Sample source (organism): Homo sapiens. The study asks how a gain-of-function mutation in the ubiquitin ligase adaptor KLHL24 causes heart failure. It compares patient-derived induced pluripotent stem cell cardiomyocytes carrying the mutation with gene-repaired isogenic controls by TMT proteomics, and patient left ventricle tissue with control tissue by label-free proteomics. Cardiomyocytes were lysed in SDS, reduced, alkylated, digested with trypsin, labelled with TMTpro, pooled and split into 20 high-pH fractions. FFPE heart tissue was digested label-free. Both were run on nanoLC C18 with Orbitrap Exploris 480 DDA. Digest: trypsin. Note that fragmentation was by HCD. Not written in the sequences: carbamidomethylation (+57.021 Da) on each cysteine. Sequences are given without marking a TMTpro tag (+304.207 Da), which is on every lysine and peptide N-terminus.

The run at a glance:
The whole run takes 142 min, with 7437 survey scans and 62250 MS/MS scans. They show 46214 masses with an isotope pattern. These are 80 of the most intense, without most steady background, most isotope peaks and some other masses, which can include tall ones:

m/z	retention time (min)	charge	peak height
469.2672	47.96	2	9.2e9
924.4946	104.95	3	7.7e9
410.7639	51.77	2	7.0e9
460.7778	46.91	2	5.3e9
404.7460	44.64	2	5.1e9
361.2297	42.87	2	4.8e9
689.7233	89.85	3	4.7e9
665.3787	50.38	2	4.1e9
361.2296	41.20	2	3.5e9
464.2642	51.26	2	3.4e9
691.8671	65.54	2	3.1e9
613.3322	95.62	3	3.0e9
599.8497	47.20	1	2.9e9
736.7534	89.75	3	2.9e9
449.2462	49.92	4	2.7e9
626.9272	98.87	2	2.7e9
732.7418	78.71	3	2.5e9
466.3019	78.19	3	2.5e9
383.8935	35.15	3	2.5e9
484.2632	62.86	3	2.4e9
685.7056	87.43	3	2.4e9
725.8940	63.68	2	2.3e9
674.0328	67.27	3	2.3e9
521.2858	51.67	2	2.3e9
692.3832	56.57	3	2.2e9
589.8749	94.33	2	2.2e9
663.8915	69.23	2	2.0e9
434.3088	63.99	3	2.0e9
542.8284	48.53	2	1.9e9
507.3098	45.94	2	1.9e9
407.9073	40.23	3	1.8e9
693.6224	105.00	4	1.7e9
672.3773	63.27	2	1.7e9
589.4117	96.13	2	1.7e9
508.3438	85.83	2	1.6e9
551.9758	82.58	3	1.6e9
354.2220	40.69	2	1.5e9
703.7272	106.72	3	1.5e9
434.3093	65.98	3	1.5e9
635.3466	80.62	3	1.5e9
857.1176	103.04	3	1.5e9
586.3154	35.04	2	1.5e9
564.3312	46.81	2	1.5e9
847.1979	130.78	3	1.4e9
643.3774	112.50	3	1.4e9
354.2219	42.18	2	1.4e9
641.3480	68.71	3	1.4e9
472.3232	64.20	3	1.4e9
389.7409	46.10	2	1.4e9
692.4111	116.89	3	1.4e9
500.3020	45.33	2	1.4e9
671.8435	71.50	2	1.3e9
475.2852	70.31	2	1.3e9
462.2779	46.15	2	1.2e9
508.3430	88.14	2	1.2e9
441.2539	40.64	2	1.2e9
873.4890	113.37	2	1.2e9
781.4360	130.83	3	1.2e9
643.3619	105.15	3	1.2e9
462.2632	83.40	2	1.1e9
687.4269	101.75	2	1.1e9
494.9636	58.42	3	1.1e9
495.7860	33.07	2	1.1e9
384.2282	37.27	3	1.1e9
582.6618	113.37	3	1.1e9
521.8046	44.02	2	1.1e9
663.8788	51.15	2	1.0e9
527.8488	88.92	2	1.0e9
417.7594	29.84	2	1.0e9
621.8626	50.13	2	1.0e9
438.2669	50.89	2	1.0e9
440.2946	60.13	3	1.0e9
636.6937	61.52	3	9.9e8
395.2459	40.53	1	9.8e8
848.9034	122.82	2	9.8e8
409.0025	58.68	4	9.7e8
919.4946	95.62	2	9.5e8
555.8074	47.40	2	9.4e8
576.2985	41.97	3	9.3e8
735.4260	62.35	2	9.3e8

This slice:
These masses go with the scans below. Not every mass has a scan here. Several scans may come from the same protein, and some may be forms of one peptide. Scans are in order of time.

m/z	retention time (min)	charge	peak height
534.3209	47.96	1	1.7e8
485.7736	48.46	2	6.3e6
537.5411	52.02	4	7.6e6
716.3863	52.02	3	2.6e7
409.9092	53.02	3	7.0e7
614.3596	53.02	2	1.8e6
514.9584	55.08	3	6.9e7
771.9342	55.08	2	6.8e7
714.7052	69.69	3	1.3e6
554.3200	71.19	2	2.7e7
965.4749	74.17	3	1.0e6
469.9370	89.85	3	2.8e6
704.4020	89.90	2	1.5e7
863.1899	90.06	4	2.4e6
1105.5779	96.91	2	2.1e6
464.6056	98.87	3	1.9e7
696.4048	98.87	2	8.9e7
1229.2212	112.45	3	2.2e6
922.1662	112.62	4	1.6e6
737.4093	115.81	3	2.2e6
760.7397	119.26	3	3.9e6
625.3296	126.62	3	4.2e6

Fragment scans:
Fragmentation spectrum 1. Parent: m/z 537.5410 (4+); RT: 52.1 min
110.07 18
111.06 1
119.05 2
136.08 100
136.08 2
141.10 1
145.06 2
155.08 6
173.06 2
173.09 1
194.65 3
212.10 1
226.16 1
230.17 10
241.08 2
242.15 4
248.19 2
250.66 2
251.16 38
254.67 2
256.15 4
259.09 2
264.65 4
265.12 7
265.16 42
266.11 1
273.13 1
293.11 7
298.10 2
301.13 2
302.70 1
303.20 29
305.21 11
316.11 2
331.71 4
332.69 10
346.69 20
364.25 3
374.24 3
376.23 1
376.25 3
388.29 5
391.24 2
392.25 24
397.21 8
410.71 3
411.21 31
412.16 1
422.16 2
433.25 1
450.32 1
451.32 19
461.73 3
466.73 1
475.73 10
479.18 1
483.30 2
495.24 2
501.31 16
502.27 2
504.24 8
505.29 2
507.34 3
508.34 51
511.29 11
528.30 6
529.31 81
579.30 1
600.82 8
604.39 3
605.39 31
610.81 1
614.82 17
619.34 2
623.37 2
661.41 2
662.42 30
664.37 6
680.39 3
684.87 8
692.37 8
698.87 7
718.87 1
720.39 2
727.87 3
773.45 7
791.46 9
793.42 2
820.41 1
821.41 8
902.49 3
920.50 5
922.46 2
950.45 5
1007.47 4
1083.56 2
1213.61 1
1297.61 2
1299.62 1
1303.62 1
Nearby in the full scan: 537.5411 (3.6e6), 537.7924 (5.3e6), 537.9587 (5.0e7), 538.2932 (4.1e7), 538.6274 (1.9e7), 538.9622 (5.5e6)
Likeliest peptide: AEGGGGGGRPGAPAAGDGK
Assignment confidence: probable
Source protein: Heterogeneous nuclear ribonucleoprotein U (HNRNPU, Q00839)
Fragment annotation: 226.16 [y1++], 254.67 [y2++], 305.21 [whole tag], 376.25 [b1], 397.21 [y16++++], 451.32 [y1], 502.27 [b9++], 505.29 [b2], 508.34 [y2], 579.30 [b11++], 614.82 [b12++], 619.34 [b4], 623.37 [y3], 680.39 [y4], 698.87 [b14++], 793.42 [y16++], 820.41 [b17++], 902.49 [y7-NH3]
Probably mixed in: SHYEEGPGK (3+, m/z 537.96): 529.31 [b2], 605.39 [y3], 662.42 [y4], 692.37 [b3], 791.46 [y5], 821.41 [b4], 920.50 [y6], 950.45 [b5], 1007.47 [b6], 1083.56 [y7]

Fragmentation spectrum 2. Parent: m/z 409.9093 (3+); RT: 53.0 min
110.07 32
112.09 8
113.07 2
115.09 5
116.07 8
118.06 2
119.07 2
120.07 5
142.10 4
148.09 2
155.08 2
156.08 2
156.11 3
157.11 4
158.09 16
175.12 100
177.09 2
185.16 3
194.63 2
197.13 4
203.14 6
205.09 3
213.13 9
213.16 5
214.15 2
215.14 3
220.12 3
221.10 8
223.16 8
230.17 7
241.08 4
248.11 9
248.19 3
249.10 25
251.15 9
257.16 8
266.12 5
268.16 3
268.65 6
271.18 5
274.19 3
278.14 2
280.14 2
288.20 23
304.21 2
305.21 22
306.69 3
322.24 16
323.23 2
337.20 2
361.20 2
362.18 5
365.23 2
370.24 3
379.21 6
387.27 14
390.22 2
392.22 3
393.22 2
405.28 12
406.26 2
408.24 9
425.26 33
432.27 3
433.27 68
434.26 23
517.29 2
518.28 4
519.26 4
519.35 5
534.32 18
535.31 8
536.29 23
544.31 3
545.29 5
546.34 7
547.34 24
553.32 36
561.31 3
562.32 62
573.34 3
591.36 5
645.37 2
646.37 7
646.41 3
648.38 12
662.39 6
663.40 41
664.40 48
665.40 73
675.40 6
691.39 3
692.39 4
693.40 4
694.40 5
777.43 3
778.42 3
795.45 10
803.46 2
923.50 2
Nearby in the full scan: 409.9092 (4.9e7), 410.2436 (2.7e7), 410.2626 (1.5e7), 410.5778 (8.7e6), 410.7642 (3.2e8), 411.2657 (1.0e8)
Likeliest peptide: QEIQHLR
Assignment confidence: possible
Runners-up: QELQHIR [possible]
The sequence fits with Ile and with Leu.
Source protein: Sarcolemmal membrane-associated protein (SLMAP, Q14BN4) (or a close relative)
Fragment annotation (top candidate): 110.07 [immonium H], 112.09 [immonium R-NH3], 157.11 [y1-H2O], 158.09 [y1-NH3], 175.12 [y1], 213.13 [y3++], 223.16 [internal-HL-CO], 251.15 [internal-HL], 266.12 [internal-QH], 268.65 [y4-NH3++], 271.18 [y2-NH3], 288.20 [y2], 305.21 [whole tag], 379.21 [internal-IQH], 405.28 [a1], 408.24 [y3-NH3], 425.26 [y3], 433.27 [b1], 534.32 [a2], 535.31 [y4-H2O], 536.29 [y4-NH3], 544.31 [b2-H2O], 545.29 [b2-NH3], 553.32 [y4], 562.32 [b2], 675.40 [b3], 777.43 [y6-H2O], 778.42 [y6-NH3], 795.45 [y6], 803.46 [b4]

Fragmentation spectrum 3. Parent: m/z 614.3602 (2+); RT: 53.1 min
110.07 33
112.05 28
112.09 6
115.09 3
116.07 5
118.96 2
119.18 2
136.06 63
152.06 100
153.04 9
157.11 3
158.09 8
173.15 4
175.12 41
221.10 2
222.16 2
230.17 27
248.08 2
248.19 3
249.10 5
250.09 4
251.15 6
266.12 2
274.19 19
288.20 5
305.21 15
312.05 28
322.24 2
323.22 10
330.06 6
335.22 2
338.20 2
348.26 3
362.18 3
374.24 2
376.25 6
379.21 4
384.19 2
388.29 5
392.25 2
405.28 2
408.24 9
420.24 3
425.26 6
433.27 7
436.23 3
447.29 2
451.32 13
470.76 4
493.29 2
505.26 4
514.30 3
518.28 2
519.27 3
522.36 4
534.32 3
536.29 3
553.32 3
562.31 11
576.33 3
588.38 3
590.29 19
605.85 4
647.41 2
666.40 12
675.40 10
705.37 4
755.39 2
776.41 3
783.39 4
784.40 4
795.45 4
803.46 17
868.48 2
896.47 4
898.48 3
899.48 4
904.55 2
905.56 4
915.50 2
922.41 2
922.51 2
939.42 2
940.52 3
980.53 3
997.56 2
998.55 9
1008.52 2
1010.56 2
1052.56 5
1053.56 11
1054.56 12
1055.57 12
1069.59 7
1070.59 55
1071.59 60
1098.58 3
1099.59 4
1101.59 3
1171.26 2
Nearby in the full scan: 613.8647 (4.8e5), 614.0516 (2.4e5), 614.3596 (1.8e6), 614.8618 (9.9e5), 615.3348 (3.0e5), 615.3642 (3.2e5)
Likeliest peptide: QEIQHLR
Assignment confidence: possible
Runners-up: QELQHIR [possible]
The sequence fits with Ile and with Leu.
Source protein: Sarcolemmal membrane-associated protein (SLMAP, Q14BN4) (or a close relative)
Fragment annotation (top candidate): 110.07 [immonium H], 112.09 [immonium R-NH3], 157.11 [y1-H2O], 158.09 [y1-NH3], 175.12 [y1], 288.20 [y2], 305.21 [whole tag], 379.21 [internal-IQH], 405.28 [a1], 408.24 [y3-NH3], 425.26 [y3], 433.27 [b1], 470.76 [b5++], 534.32 [a2], 536.29 [y4-NH3], 553.32 [y4], 562.31 [b2], 605.85 [precursor-NH3++], 647.41 [a3], 666.40 [y5], 675.40 [b3], 795.45 [y6], 803.46 [b4], 922.51 [b5-H2O], 940.52 [b5]

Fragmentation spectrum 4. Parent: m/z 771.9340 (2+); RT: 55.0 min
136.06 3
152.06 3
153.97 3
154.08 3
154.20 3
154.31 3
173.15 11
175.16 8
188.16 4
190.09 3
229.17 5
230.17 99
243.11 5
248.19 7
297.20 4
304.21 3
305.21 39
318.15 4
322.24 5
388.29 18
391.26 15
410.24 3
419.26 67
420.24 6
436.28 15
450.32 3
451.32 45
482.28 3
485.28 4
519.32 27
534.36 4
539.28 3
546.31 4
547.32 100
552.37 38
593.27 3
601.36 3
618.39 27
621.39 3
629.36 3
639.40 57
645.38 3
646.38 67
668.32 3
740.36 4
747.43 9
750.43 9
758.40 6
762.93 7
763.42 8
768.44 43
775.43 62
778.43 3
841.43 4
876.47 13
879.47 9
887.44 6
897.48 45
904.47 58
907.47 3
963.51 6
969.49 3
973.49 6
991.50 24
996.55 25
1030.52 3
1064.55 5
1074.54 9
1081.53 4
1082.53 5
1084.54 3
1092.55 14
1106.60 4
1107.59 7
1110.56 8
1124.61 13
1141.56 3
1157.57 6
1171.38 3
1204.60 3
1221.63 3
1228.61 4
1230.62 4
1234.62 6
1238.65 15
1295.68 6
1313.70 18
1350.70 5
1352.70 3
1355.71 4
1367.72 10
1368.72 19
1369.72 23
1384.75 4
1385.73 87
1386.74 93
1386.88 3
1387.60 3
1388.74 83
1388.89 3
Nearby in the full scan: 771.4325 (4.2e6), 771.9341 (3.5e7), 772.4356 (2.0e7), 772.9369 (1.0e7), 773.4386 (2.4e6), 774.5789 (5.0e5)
Likeliest peptide: NQVEESTK
Assignment confidence: confident
Source protein: Sarcolemmal membrane-associated protein (SLMAP, Q14BN4)
Fragment annotation: 305.21 [whole tag], 391.26 [a1], 419.26 [b1], 451.32 [y1], 519.32 [a2], 534.36 [y2-H2O], 547.32 [b2], 552.37 [y2], 618.39 [a3], 621.39 [y3-H2O], 629.36 [b3-NH3], 639.40 [y3], 646.38 [b3], 747.43 [a4], 750.43 [y4-H2O], 758.40 [b4-NH3], 762.93 [precursor-H2O++], 763.42 [precursor-NH3++], 768.44 [y4], 775.43 [b4], 876.47 [a5], 879.47 [y5-H2O], 887.44 [b5-NH3], 897.48 [y5], 904.47 [b5], 963.51 [a6], 973.49 [b6-H2O], 991.50 [b6], 996.55 [y6], 1064.55 [a7], 1074.54 [b7-H2O], 1092.55 [b7], 1106.60 [y7-H2O], 1107.59 [y7-NH3], 1124.61 [y7]

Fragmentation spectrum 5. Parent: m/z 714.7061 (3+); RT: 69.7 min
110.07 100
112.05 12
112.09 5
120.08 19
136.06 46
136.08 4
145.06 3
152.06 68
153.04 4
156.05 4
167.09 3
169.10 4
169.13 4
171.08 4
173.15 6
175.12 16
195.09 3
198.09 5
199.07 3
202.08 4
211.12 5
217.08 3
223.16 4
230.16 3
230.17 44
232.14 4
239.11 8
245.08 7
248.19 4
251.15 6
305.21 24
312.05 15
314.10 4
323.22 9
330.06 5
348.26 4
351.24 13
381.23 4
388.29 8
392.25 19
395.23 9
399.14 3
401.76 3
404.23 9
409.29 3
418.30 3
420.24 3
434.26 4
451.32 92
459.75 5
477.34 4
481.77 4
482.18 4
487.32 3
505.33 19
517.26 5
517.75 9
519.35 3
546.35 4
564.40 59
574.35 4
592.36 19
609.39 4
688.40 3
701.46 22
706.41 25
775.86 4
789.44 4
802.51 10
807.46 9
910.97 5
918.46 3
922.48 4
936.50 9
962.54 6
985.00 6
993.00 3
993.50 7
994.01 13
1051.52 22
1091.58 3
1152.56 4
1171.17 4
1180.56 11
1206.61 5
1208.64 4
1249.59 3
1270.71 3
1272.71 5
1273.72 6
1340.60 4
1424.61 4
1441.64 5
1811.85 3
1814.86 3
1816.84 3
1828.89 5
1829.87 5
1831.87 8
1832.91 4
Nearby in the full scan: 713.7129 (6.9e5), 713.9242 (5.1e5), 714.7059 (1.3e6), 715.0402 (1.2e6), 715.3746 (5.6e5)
Likeliest peptide: SLSNTEDECTHLK
Assignment confidence: confident
Source protein: Sarcolemmal membrane-associated protein (SLMAP, Q14BN4)
Fragment annotation: 110.07 [immonium H], 202.08 [internal-SN], 211.12 [internal-TH-CO], 217.08 [internal-ED-CO], 223.16 [internal-HL-CO], 239.11 [internal-TH], 245.08 [internal-ED], 251.15 [internal-HL], 305.21 [whole tag], 351.24 [y3++], 392.25 [b1], 399.14 [internal-CTH], 401.76 [y4++], 451.32 [y1], 477.34 [a2], 481.77 [y5++], 487.32 [b2-H2O], 505.33 [b2], 564.40 [y2], 574.35 [b3-H2O], 592.36 [b3], 688.40 [b4-H2O], 701.46 [y3], 706.41 [b4], 789.44 [b5-H2O], 802.51 [y4], 807.46 [b5], 936.50 [b6], 962.54 [y5], 1051.52 [b7], 1091.58 [y6], 1152.56 [a8], 1180.56 [b8], 1206.61 [y7], 1340.60 [b9], 1424.61 [b10-NH3], 1441.64 [b10]

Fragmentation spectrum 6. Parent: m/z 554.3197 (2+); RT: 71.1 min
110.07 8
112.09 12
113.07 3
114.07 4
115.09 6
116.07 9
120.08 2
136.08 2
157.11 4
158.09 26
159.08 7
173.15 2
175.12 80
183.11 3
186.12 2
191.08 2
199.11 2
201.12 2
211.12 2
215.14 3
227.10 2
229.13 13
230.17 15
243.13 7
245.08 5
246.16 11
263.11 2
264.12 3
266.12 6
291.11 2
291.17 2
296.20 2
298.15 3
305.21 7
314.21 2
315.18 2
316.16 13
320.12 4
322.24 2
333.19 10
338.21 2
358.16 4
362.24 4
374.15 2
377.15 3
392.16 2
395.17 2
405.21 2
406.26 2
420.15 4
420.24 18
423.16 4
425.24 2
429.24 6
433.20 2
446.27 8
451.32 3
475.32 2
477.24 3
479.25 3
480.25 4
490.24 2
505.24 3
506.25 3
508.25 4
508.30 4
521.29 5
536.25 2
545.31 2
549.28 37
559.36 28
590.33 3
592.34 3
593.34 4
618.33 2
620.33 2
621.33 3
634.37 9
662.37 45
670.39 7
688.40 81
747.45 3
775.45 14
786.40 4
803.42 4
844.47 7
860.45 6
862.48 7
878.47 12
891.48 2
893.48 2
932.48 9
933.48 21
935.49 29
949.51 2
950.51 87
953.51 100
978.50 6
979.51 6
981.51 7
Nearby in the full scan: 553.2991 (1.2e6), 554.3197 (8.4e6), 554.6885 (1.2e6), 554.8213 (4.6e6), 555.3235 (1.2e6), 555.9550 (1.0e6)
Likeliest peptide: DELLSAR
Assignment confidence: confident
Source protein: Sarcolemmal membrane-associated protein (SLMAP, Q14BN4)
Fragment annotation: 112.09 [immonium R-NH3], 157.11 [y1-H2O], 158.09 [y1-NH3], 159.08 [internal-SA], 175.12 [y1], 183.11 [internal-LS-H2O], 201.12 [internal-LS], 215.14 [internal-EL-CO], 229.13 [y2-NH3], 243.13 [internal-EL], 246.16 [y2], 296.20 [internal-LLS-H2O], 305.21 [whole tag], 314.21 [internal-LLS], 315.18 [y3-H2O], 316.16 [y3-NH3], 333.19 [y3], 420.24 [b1], 429.24 [y4-NH3], 446.27 [y4], 521.29 [a2], 545.31 [precursor-H2O++], 549.28 [b2], 559.36 [y5], 634.37 [a3], 662.37 [b3], 670.39 [y6-H2O], 688.40 [y6], 747.45 [a4], 775.45 [b4], 844.47 [b5-H2O], 862.48 [b5]

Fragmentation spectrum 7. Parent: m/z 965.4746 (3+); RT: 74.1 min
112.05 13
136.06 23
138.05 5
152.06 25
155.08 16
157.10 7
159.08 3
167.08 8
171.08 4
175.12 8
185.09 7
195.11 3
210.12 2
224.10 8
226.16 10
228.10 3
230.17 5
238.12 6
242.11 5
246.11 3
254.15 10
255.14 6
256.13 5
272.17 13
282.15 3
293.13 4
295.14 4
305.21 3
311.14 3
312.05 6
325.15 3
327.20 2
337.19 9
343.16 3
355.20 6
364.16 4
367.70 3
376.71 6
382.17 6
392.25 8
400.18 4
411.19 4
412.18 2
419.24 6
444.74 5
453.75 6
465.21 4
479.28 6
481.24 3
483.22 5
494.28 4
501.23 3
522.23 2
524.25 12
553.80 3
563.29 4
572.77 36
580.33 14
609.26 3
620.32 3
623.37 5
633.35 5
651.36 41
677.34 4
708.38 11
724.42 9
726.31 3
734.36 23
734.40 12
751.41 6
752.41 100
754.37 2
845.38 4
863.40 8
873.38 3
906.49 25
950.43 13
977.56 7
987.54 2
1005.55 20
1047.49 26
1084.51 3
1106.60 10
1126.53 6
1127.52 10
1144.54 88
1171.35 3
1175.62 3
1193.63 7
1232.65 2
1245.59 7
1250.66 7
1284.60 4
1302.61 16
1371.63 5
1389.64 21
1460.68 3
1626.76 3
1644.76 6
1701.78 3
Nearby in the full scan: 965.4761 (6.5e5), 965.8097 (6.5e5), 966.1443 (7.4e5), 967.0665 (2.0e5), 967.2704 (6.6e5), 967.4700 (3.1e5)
Likeliest peptide: SSTATPGVTSGPSASGTPPSEGGGGSFPR
Assignment confidence: confident
Source protein: Ral guanine nucleotide dissociation stimulator-like 2 (RGL2, O15211)
Fragment annotation: 155.08 [internal-PG], 157.10 [internal-GV], 159.08 [internal-SA], 167.08 [internal-PS-H2O], 175.12 [y1], 185.09 [internal-PS], 195.11 [internal-PP], 210.12 [y3++], 224.10 [internal-SGP-H2O], 228.10 [internal-TSG-H2O], 238.12 [internal-TPG-H2O], 242.11 [internal-SGP], 246.11 [internal-TSG], 254.15 [internal-PGV], 255.14 [y2-NH3], 256.13 [internal-TPG], 272.17 [y2], 282.15 [internal-PPS], 305.21 [whole tag], 343.16 [internal-TSGP], 355.20 [internal-TPGV], 392.25 [b1], 400.18 [internal-PSASG], 411.19 [internal-PPSE], 419.24 [y3], 479.28 [b2], 501.23 [internal-PSASGT], 524.25 [y11++], 563.29 [y5], 572.77 [y12++], 580.33 [b3], 620.32 [y6], 623.37 [a4], 633.35 [b4-H2O], 651.36 [b4], 677.34 [y7], 724.42 [a5], 734.36 [y8], 734.40 [b5-H2O], 752.41 [b5], 845.38 [y9-H2O], 863.40 [y9], 906.49 [b7], 950.43 [y10], 977.56 [a8], 987.54 [b8-H2O], 1005.55 [b8], 1047.49 [y11], 1106.60 [b9], 1126.53 [y12-H2O], 1127.52 [y12-NH3], 1144.54 [y12], 1175.62 [b10-H2O], 1193.63 [b10], 1232.65 [b11-H2O], 1245.59 [y13], 1250.66 [b11], 1284.60 [y14-H2O], 1302.61 [y14], 1371.63 [y15-H2O], 1389.64 [y15], 1460.68 [y16], 1626.76 [y18-H2O], 1644.76 [y18], 1701.78 [y19]

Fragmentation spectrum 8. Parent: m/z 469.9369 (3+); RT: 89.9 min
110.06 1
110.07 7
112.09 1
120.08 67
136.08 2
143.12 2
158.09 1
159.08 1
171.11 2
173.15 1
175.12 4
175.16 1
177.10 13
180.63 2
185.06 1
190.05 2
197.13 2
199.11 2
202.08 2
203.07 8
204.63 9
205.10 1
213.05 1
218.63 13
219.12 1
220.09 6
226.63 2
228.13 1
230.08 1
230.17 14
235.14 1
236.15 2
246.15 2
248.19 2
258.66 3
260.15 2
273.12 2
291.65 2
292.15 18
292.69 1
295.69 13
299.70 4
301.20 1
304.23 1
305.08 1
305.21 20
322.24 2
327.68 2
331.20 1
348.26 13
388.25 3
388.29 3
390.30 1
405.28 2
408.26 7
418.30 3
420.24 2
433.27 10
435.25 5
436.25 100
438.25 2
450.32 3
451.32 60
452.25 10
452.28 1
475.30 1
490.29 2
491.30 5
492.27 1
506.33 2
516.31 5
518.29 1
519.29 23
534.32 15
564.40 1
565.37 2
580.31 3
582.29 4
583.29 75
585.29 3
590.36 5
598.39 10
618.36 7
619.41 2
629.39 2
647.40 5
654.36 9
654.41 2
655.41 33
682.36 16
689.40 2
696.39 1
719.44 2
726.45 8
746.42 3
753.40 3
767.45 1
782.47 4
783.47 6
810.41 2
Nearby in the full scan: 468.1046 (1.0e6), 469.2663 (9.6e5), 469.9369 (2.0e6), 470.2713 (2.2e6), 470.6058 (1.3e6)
Likeliest peptide: MM(+15.99)VAGFK
Assignment confidence: probable
Runners-up: M(+15.99)MVAGFK [unlikely]
Positional isomers that this scan does not fully resolve.
Source protein: Heterogeneous nuclear ribonucleoprotein U (HNRNPU, Q00839)
Fragment annotation (top candidate): 120.08 [immonium F], 143.12 [internal-VA-CO], 171.11 [internal-VA], 177.10 [internal-GF-CO], 205.10 [internal-GF], 228.13 [internal-VAG], 299.70 [y2++], 305.21 [whole tag], 408.26 [a1], 436.25 [b1], 451.32 [y1], 519.29 [b2-CH4SO], 583.29 [b2], 598.39 [y2], 618.36 [b3-CH4SO], 654.36 [a3], 655.41 [y3], 682.36 [b3], 689.40 [b4-CH4SO], 726.45 [y4], 746.42 [b5-CH4SO], 753.40 [b4], 810.41 [b5]

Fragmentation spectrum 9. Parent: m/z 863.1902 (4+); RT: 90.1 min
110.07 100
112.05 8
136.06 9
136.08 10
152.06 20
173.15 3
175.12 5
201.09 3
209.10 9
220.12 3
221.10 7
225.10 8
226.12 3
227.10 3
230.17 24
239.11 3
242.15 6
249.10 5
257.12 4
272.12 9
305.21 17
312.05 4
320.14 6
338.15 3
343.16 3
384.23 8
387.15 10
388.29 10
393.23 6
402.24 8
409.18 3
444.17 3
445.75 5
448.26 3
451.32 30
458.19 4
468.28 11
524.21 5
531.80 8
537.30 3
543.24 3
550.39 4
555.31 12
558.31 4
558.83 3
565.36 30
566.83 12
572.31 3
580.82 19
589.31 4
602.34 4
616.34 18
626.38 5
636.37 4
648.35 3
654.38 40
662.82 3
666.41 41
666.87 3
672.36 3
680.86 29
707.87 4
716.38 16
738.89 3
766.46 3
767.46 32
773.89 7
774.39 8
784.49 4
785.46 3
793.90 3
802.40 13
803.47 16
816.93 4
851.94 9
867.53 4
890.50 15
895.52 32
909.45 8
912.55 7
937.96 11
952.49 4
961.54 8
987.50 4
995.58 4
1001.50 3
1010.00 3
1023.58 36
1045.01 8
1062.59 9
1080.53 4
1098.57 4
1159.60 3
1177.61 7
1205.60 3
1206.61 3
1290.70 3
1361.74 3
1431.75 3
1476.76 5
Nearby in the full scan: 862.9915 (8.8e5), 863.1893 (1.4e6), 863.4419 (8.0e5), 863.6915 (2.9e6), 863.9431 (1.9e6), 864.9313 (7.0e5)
Likeliest peptide: YSVLQQHAEAN(+0.98)GVDGVDALDTASHTNK
Assignment confidence: confident
Source protein: Sortilin (SORT1, Q99523)
Fragment annotation: 110.07 [immonium H], 136.08 [immonium Y], 201.09 [internal-AE], 209.10 [internal-HA], 221.10 [internal-HT-H2O], 225.10 [internal-SH], 239.11 [internal-HT], 242.15 [internal-LQ], 257.12 [internal-QQ], 272.12 [internal-AEA], 305.21 [whole tag], 320.14 [internal-HAE-H2O], 338.15 [internal-HAE], 343.16 [internal-AN(+0.98)GV], 387.15 [internal-AEAN(+0.98)], 393.23 [y4-H2O++], 402.24 [y4++], 409.18 [internal-HAEA], 445.75 [y5++], 451.32 [y1], 468.28 [b1], 531.80 [y7++], 537.30 [b2-H2O], 555.31 [b2], 565.36 [y2], 572.31 [b7-NH3++], 580.82 [b7++], 589.31 [y8++], 616.34 [b8++], 626.38 [a3], 636.37 [b3-H2O], 654.38 [b3], 666.41 [y3], 672.36 [y10-H2O++], 680.86 [b9++], 707.87 [b10-NH3++], 716.38 [b10++], 738.89 [y11++], 767.46 [b4], 773.89 [b11++], 774.39 [b11++ iso1], 785.46 [y4-H2O], 793.90 [b12-NH3++], 802.40 [b12++], 803.47 [y4], 816.93 [y13++], 851.94 [b13++], 867.53 [a5], 890.50 [y5], 895.52 [b5], 909.45 [b14++], 937.96 [b15++], 952.49 [y16++], 961.54 [y6], 987.50 [b16++], 995.58 [a6], 1010.00 [y17++], 1023.58 [b6], 1045.01 [b17++], 1062.59 [y7], 1080.53 [b18++], 1159.60 [y8-H2O], 1177.61 [y8], 1290.70 [y9], 1361.74 [y10], 1431.75 [b10], 1476.76 [y11]

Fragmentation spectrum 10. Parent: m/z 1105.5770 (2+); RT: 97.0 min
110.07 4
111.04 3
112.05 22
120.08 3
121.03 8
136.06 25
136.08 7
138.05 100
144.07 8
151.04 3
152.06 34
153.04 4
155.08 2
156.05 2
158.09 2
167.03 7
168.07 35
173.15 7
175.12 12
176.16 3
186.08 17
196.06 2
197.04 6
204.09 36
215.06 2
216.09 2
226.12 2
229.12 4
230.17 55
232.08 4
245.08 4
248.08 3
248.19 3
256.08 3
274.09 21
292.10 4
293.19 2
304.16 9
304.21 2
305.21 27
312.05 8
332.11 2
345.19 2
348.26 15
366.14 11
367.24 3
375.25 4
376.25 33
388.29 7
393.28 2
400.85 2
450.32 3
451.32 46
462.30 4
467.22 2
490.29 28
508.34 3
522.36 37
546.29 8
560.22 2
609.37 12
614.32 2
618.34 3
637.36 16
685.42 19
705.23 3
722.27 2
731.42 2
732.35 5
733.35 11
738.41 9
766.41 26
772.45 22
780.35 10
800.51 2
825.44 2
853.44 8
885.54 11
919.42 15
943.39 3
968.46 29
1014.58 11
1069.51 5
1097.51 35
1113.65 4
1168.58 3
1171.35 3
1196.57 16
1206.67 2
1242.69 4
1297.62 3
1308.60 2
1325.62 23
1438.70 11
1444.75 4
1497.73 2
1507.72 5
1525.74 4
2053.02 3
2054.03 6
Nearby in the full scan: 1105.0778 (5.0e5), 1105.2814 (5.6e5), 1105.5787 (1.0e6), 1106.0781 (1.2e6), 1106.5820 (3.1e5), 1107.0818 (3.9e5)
Likeliest peptide: ANFESDEVELSYAK
Assignment confidence: confident
Source protein: Heterogeneous nuclear ribonucleoprotein U (HNRNPU, Q00839)
Fragment annotation: 120.08 [immonium F], 136.08 [immonium Y], 229.12 [internal-EV], 245.08 [internal-DE], 305.21 [whole tag], 332.11 [internal-ESD], 348.26 [a1], 376.25 [b1], 451.32 [y1], 462.30 [a2], 490.29 [b2], 522.36 [y2], 609.37 [a3], 637.36 [b3], 685.42 [y3], 738.41 [a4], 766.41 [b4], 772.45 [y4], 825.44 [a5], 853.44 [b5], 885.54 [y5], 968.46 [b6], 1014.58 [y6], 1069.51 [a7], 1097.51 [b7], 1113.65 [y7], 1168.58 [a8], 1196.57 [b8], 1242.69 [y8], 1297.62 [a9], 1325.62 [b9], 1438.70 [b10], 1444.75 [y10], 1497.73 [a11], 1507.72 [b11-H2O], 1525.74 [b11]

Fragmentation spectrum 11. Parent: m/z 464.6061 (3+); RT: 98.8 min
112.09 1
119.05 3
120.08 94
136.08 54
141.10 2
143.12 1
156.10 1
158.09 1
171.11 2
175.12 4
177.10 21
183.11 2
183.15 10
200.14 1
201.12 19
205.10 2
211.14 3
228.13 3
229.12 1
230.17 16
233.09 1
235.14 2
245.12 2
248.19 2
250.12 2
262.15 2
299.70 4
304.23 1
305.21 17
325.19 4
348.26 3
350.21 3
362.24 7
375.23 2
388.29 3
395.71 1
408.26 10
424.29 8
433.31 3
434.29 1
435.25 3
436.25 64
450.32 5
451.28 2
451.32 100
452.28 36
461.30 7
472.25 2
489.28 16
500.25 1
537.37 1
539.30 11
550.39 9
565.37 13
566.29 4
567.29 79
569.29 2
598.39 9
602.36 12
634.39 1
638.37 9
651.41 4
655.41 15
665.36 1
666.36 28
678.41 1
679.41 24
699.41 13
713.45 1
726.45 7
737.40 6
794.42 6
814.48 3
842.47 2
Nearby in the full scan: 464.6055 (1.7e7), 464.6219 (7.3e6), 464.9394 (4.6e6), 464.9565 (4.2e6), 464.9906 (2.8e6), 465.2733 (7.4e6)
Relative to scan 8, the neutral mass is about 15.99 Da lighter. Shared peaks include that scan's b1, y1, y2, y2++, y3 and y4. Shifted by that mass: scan 8's b2 to 567.29, b3 to 666.36, b4 to 737.40, b5 to 794.42.
Likeliest peptide: MMVAGFK
Assignment confidence: confident
Source protein: Heterogeneous nuclear ribonucleoprotein U (HNRNPU, Q00839)
Fragment annotation: 120.08 [immonium F], 143.12 [internal-VA-CO], 171.11 [internal-VA], 177.10 [internal-GF-CO], 205.10 [internal-GF], 228.13 [internal-VAG], 299.70 [y2++], 305.21 [whole tag], 408.26 [a1], 433.31 [y1-H2O], 434.29 [y1-NH3], 436.25 [b1], 451.32 [y1], 539.30 [a2], 567.29 [b2], 598.39 [y2], 638.37 [a3], 655.41 [y3], 666.36 [b3], 726.45 [y4], 737.40 [b4], 794.42 [b5]

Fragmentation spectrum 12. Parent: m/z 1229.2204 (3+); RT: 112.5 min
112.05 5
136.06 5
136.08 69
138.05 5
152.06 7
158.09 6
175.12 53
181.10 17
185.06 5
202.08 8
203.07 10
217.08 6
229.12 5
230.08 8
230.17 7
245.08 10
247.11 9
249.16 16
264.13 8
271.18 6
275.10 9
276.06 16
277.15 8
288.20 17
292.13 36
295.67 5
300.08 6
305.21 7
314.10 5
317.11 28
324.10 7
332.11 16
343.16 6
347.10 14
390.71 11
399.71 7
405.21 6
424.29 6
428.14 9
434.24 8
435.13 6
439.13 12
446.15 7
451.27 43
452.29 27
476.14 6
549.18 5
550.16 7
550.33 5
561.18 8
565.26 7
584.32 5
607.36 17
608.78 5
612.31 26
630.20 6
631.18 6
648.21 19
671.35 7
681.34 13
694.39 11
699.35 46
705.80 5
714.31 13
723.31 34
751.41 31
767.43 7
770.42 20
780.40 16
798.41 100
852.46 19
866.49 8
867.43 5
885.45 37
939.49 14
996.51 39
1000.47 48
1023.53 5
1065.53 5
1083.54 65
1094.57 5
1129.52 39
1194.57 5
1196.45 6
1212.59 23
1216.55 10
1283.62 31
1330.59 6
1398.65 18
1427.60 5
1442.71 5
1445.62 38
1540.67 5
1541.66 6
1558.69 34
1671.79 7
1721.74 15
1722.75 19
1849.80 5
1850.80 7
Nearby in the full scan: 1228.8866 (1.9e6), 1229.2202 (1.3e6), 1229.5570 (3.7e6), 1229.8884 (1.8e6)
Likeliest peptide: SFVEVNEEGTEAAAASSCFVVAECCMESGPR at M+1
Assignment confidence: possible
Runners-up: SFVEVN(+0.98)EEGTEAAAASSCFVVAECCMESGPR [unlikely]
The extra dalton could be deamidation or an isotope peak.
Source protein: Serpin B9 (SERPINB9, P50453), if the peptide is right
Fragment annotation (top candidate): 158.09 [y1-NH3], 175.12 [y1], 264.13 [y5-H2O++], 305.21 [whole tag], 767.43 [b4], 866.49 [b5], 1196.45 [y10], 1541.66 [y13]

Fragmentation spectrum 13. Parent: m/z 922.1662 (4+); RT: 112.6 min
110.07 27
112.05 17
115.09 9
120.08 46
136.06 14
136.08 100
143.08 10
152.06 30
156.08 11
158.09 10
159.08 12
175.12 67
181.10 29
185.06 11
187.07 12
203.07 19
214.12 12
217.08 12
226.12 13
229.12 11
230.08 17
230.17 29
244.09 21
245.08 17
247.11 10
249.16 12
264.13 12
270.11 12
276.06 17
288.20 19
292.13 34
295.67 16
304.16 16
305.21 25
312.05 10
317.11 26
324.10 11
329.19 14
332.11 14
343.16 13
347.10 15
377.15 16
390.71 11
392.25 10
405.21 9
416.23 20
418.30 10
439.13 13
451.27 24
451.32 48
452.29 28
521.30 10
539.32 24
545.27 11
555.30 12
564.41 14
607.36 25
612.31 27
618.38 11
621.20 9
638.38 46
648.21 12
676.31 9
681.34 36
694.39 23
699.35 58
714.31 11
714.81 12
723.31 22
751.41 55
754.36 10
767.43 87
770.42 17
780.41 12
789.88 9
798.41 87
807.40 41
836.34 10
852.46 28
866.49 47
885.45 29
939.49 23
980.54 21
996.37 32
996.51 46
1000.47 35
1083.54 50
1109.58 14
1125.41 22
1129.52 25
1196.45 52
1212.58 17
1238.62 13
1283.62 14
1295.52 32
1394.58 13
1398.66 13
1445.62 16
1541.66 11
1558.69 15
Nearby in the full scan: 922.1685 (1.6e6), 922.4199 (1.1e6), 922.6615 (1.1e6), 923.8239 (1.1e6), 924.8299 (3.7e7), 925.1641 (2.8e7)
Likeliest peptide: SFVEVNEEGTEAAAASSCFVVAECCMESGPR at M+1
Assignment confidence: confident
Source protein: Serpin B9 (SERPINB9, P50453)
Fragment annotation: 120.08 [immonium F], 158.09 [y1-NH3], 175.12 [y1], 214.12 [internal-AAA], 264.13 [y5-H2O++], 305.21 [whole tag], 329.19 [y3], 343.16 [internal-EVN], 392.25 [b1], 416.23 [y4], 521.30 [b2-H2O], 539.32 [b2], 545.27 [y5], 638.38 [b3], 676.31 [y6], 767.43 [b4], 836.34 [y7], 866.49 [b5], 980.54 [b6], 996.37 [y8], 1109.58 [b7], 1125.41 [y9], 1196.45 [y10], 1238.62 [b8], 1295.52 [y11], 1394.58 [y12], 1541.66 [y13]

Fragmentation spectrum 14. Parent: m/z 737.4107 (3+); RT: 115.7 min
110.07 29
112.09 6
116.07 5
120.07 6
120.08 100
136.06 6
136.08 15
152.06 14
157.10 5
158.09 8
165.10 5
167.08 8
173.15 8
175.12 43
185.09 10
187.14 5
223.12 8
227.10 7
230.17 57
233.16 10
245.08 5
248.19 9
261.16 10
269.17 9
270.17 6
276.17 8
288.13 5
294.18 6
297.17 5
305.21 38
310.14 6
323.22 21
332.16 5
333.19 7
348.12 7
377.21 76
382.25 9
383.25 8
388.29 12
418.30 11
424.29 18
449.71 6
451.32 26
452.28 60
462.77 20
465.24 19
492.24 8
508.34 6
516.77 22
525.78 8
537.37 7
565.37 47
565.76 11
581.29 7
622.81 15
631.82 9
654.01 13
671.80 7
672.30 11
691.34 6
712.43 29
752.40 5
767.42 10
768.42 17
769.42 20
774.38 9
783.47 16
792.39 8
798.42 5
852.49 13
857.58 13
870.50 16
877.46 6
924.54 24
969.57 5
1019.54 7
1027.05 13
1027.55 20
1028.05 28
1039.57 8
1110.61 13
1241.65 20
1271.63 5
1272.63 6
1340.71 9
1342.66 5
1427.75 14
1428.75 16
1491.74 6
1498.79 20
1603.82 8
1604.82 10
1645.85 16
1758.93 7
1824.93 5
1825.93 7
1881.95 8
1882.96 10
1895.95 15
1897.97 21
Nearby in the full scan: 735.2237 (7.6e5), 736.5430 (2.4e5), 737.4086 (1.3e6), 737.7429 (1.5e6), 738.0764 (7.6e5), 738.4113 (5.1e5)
Likeliest peptide: FLFASVMADKDTTR
Assignment confidence: confident
Source protein: Sortilin (SORT1, Q99523)
Fragment annotation: 112.09 [immonium R-NH3], 120.08 [immonium F], 158.09 [y1-NH3], 175.12 [y1], 233.16 [internal-LF-CO], 261.16 [internal-LF], 276.17 [y2], 305.21 [whole tag], 377.21 [y3], 424.29 [a1], 452.28 [b1], 462.77 [y5++], 492.24 [y4], 537.37 [a2], 565.37 [b2], 712.43 [b3], 783.47 [b4], 852.49 [b5-H2O], 870.50 [b5], 924.54 [y5], 969.57 [b6], 1039.57 [y6], 1110.61 [y7], 1241.65 [y8], 1340.71 [y9], 1427.75 [y10], 1428.75 [y10 iso1], 1498.79 [y11], 1645.85 [y12], 1758.93 [y13]

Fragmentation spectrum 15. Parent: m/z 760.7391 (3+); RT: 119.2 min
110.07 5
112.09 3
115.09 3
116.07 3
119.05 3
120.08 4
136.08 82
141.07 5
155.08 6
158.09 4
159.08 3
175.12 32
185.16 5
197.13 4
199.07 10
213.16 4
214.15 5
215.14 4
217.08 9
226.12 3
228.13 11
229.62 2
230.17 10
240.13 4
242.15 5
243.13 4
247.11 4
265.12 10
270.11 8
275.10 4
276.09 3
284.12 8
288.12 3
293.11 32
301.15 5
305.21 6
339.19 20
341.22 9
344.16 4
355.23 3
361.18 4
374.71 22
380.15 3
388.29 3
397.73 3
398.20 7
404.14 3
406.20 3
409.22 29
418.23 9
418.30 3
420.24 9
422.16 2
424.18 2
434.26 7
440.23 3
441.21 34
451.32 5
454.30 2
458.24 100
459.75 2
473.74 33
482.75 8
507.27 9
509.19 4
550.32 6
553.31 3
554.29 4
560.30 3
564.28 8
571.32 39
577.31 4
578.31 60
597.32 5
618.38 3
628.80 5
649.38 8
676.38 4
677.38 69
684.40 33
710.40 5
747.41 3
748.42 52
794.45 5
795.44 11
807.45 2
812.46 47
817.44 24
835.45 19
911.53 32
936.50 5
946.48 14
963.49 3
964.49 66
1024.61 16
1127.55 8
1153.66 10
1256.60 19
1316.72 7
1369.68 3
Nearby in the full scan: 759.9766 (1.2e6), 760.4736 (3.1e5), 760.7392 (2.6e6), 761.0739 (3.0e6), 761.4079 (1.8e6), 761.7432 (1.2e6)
Likeliest peptide: DSAVASEYELVQLLPGER
Assignment confidence: confident
Source protein: Ral guanine nucleotide dissociation stimulator-like 2 (RGL2, O15211)
Fragment annotation: 112.09 [immonium R-NH3], 136.08 [immonium Y], 141.07 [internal-SA-H2O], 155.08 [internal-PG], 158.09 [y1-NH3], 159.08 [internal-SA], 175.12 [y1], 185.16 [internal-LV-CO], 199.07 [internal-SE-H2O], 213.16 [internal-LV], 214.15 [internal-QL-CO], 215.14 [internal-EL-CO], 217.08 [internal-SE], 228.13 [internal-VQ], 229.62 [y4++], 242.15 [internal-QL], 243.13 [internal-EL], 265.12 [internal-EY-CO], 270.11 [internal-ASE-H2O], 275.10 [internal-EY-H2O], 284.12 [internal-PGE], 288.12 [internal-ASE], 293.11 [internal-EY], 305.21 [whole tag], 341.22 [internal-LVQ], 344.16 [y3-NH3], 355.23 [internal-QLL], 361.18 [y3], 380.15 [internal-SEY], 397.73 [y7-H2O++], 404.14 [internal-EYE-H2O], 406.20 [internal-YEL], 420.24 [b1], 422.16 [internal-EYE], 440.23 [y4-H2O], 441.21 [y4-NH3], 454.30 [internal-LVQL], 458.24 [y4], 507.27 [b2], 509.19 [internal-SEYE], 550.32 [a3], 553.31 [y5-H2O], 554.29 [y5-NH3], 560.30 [b3-H2O], 571.32 [y5], 578.31 [b3], 649.38 [a4], 677.38 [b4], 684.40 [y6], 748.42 [b5], 794.45 [y7-H2O], 795.44 [y7-NH3], 807.45 [a6], 812.46 [y7], 817.44 [b6-H2O], 835.45 [b6], 911.53 [y8], 936.50 [a7], 946.48 [b7-H2O], 964.49 [b7], 1024.61 [y9], 1127.55 [b8], 1153.66 [y10], 1256.60 [b9], 1316.72 [y11], 1369.68 [b10]

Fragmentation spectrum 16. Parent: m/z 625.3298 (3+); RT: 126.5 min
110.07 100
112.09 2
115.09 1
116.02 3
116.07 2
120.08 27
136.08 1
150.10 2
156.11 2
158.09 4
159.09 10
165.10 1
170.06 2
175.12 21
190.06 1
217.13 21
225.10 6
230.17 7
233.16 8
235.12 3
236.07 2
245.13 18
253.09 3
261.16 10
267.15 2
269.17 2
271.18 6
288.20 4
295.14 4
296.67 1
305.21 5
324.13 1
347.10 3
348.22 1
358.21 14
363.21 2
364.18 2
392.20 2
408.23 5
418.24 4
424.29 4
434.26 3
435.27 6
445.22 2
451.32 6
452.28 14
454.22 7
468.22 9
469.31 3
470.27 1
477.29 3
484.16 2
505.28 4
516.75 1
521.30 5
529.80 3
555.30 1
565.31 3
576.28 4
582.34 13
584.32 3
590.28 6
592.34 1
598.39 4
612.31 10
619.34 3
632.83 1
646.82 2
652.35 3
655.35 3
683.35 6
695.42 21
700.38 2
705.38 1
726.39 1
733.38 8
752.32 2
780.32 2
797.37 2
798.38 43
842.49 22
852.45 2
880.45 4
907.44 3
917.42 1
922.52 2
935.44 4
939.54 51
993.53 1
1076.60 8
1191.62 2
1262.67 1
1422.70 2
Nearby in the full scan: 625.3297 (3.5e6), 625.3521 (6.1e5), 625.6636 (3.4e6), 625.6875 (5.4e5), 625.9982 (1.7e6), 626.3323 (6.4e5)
Likeliest peptide: FCADHPFLFFIR
Assignment confidence: confident
Source protein: Serpin B9 (SERPINB9, P50453) (or a close relative)
Fragment annotation: 110.07 [immonium H], 112.09 [immonium R-NH3], 120.08 [immonium F], 158.09 [y1-NH3], 175.12 [y1], 217.13 [internal-PF-CO], 225.10 [internal-DH-CO], 233.16 [internal-FL-CO], 235.12 [internal-HP], 245.13 [internal-PF], 253.09 [internal-DH], 261.16 [internal-FL], 267.15 [internal-FF-CO], 271.18 [y2-NH3], 288.20 [y2], 295.14 [internal-FF], 305.21 [whole tag], 324.13 [internal-ADH], 347.10 [internal-CAD], 358.21 [internal-PFL], 408.23 [internal-FLF], 418.24 [y3-NH3], 424.29 [a1], 435.27 [y3], 452.28 [b1], 468.22 [b5++], 470.27 [y7++], 484.16 [internal-CADH], 505.28 [internal-PFLF], 516.75 [b6++], 555.30 [internal-FLFF], 565.31 [y4-NH3], 582.34 [y4], 584.32 [a2], 590.28 [b7++], 612.31 [b2], 646.82 [b8++], 652.35 [internal-PFLFF], 655.35 [a3], 683.35 [b3], 695.42 [y5], 798.38 [b4], 842.49 [y6], 907.44 [a5], 917.42 [b5-H2O], 922.52 [y7-NH3], 935.44 [b5], 939.54 [y7], 1076.60 [y8], 1191.62 [y9], 1262.67 [y10], 1422.70 [y11]

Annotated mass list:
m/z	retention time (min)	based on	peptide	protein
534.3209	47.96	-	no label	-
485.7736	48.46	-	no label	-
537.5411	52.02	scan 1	AEGGGGGGRPGAPAAGDGK	HNRNPU
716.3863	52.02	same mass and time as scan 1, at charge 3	AEGGGGGGRPGAPAAGDGK	HNRNPU
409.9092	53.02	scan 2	QEIQHLR (I or L uncertain)	SLMAP (or a close relative)
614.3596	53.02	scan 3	QEIQHLR (I or L uncertain)	SLMAP (or a close relative)
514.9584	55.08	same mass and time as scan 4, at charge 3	NQVEESTK	SLMAP
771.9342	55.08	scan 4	NQVEESTK	SLMAP
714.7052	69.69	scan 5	SLSNTEDECTHLK	SLMAP
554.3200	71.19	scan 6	DELLSAR	SLMAP
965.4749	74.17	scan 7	SSTATPGVTSGPSASGTPPSEGGGGSFPR	RGL2
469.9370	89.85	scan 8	MM(+15.99)VAGFK (site uncertain)	HNRNPU
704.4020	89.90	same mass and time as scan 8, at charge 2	MM(+15.99)VAGFK (site uncertain)	HNRNPU
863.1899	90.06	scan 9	YSVLQQHAEAN(+0.98)GVDGVDALDTASHTNK	SORT1
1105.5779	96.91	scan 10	ANFESDEVELSYAK	HNRNPU
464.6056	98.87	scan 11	MMVAGFK	HNRNPU
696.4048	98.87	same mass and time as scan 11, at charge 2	MMVAGFK	HNRNPU
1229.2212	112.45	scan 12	SFVEVNEEGTEAAAASSCFVVAECCMESGPR at M+1 (only a guess)	SERPINB9, if the peptide is right
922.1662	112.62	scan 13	SFVEVNEEGTEAAAASSCFVVAECCMESGPR at M+1	SERPINB9
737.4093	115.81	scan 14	FLFASVMADKDTTR	SORT1
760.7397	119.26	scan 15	DSAVASEYELVQLLPGER	RGL2
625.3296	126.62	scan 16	FCADHPFLFFIR	SERPINB9 (or a close relative)

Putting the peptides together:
- Scans 1, 8, 10 and 11: 3 peptides of Heterogeneous nuclear ribonucleoprotein U (HNRNPU, Q00839). These scans cover residues 216-234, 410-423 and 537-543 of its 825 residues.
- Scans 2, 3, 4, 5 and 6: 4 peptides of Sarcolemmal membrane-associated protein (SLMAP, Q14BN4). These scans cover residues 278-290, 497-503, 536-543 and 575-581 of its 828 residues. 1 of the peptides could also come from a close relative.
- Scans 7 and 15: 2 peptides of Ral guanine nucleotide dissociation stimulator-like 2 (RGL2, O15211). These scans cover residues 690-707 and 736-764 of its 777 residues.
- Scans 9 and 14: 2 peptides of Sortilin (SORT1, Q99523). These scans cover residues 312-325 and 792-818 of its 831 residues.
- Scans 13 and 16: 2 peptides of Serpin B9 (SERPINB9, P50453). These scans cover residues 318-360 of its 376 residues. 1 of the peptides could also come from a close relative. Scan 12 may belong here too.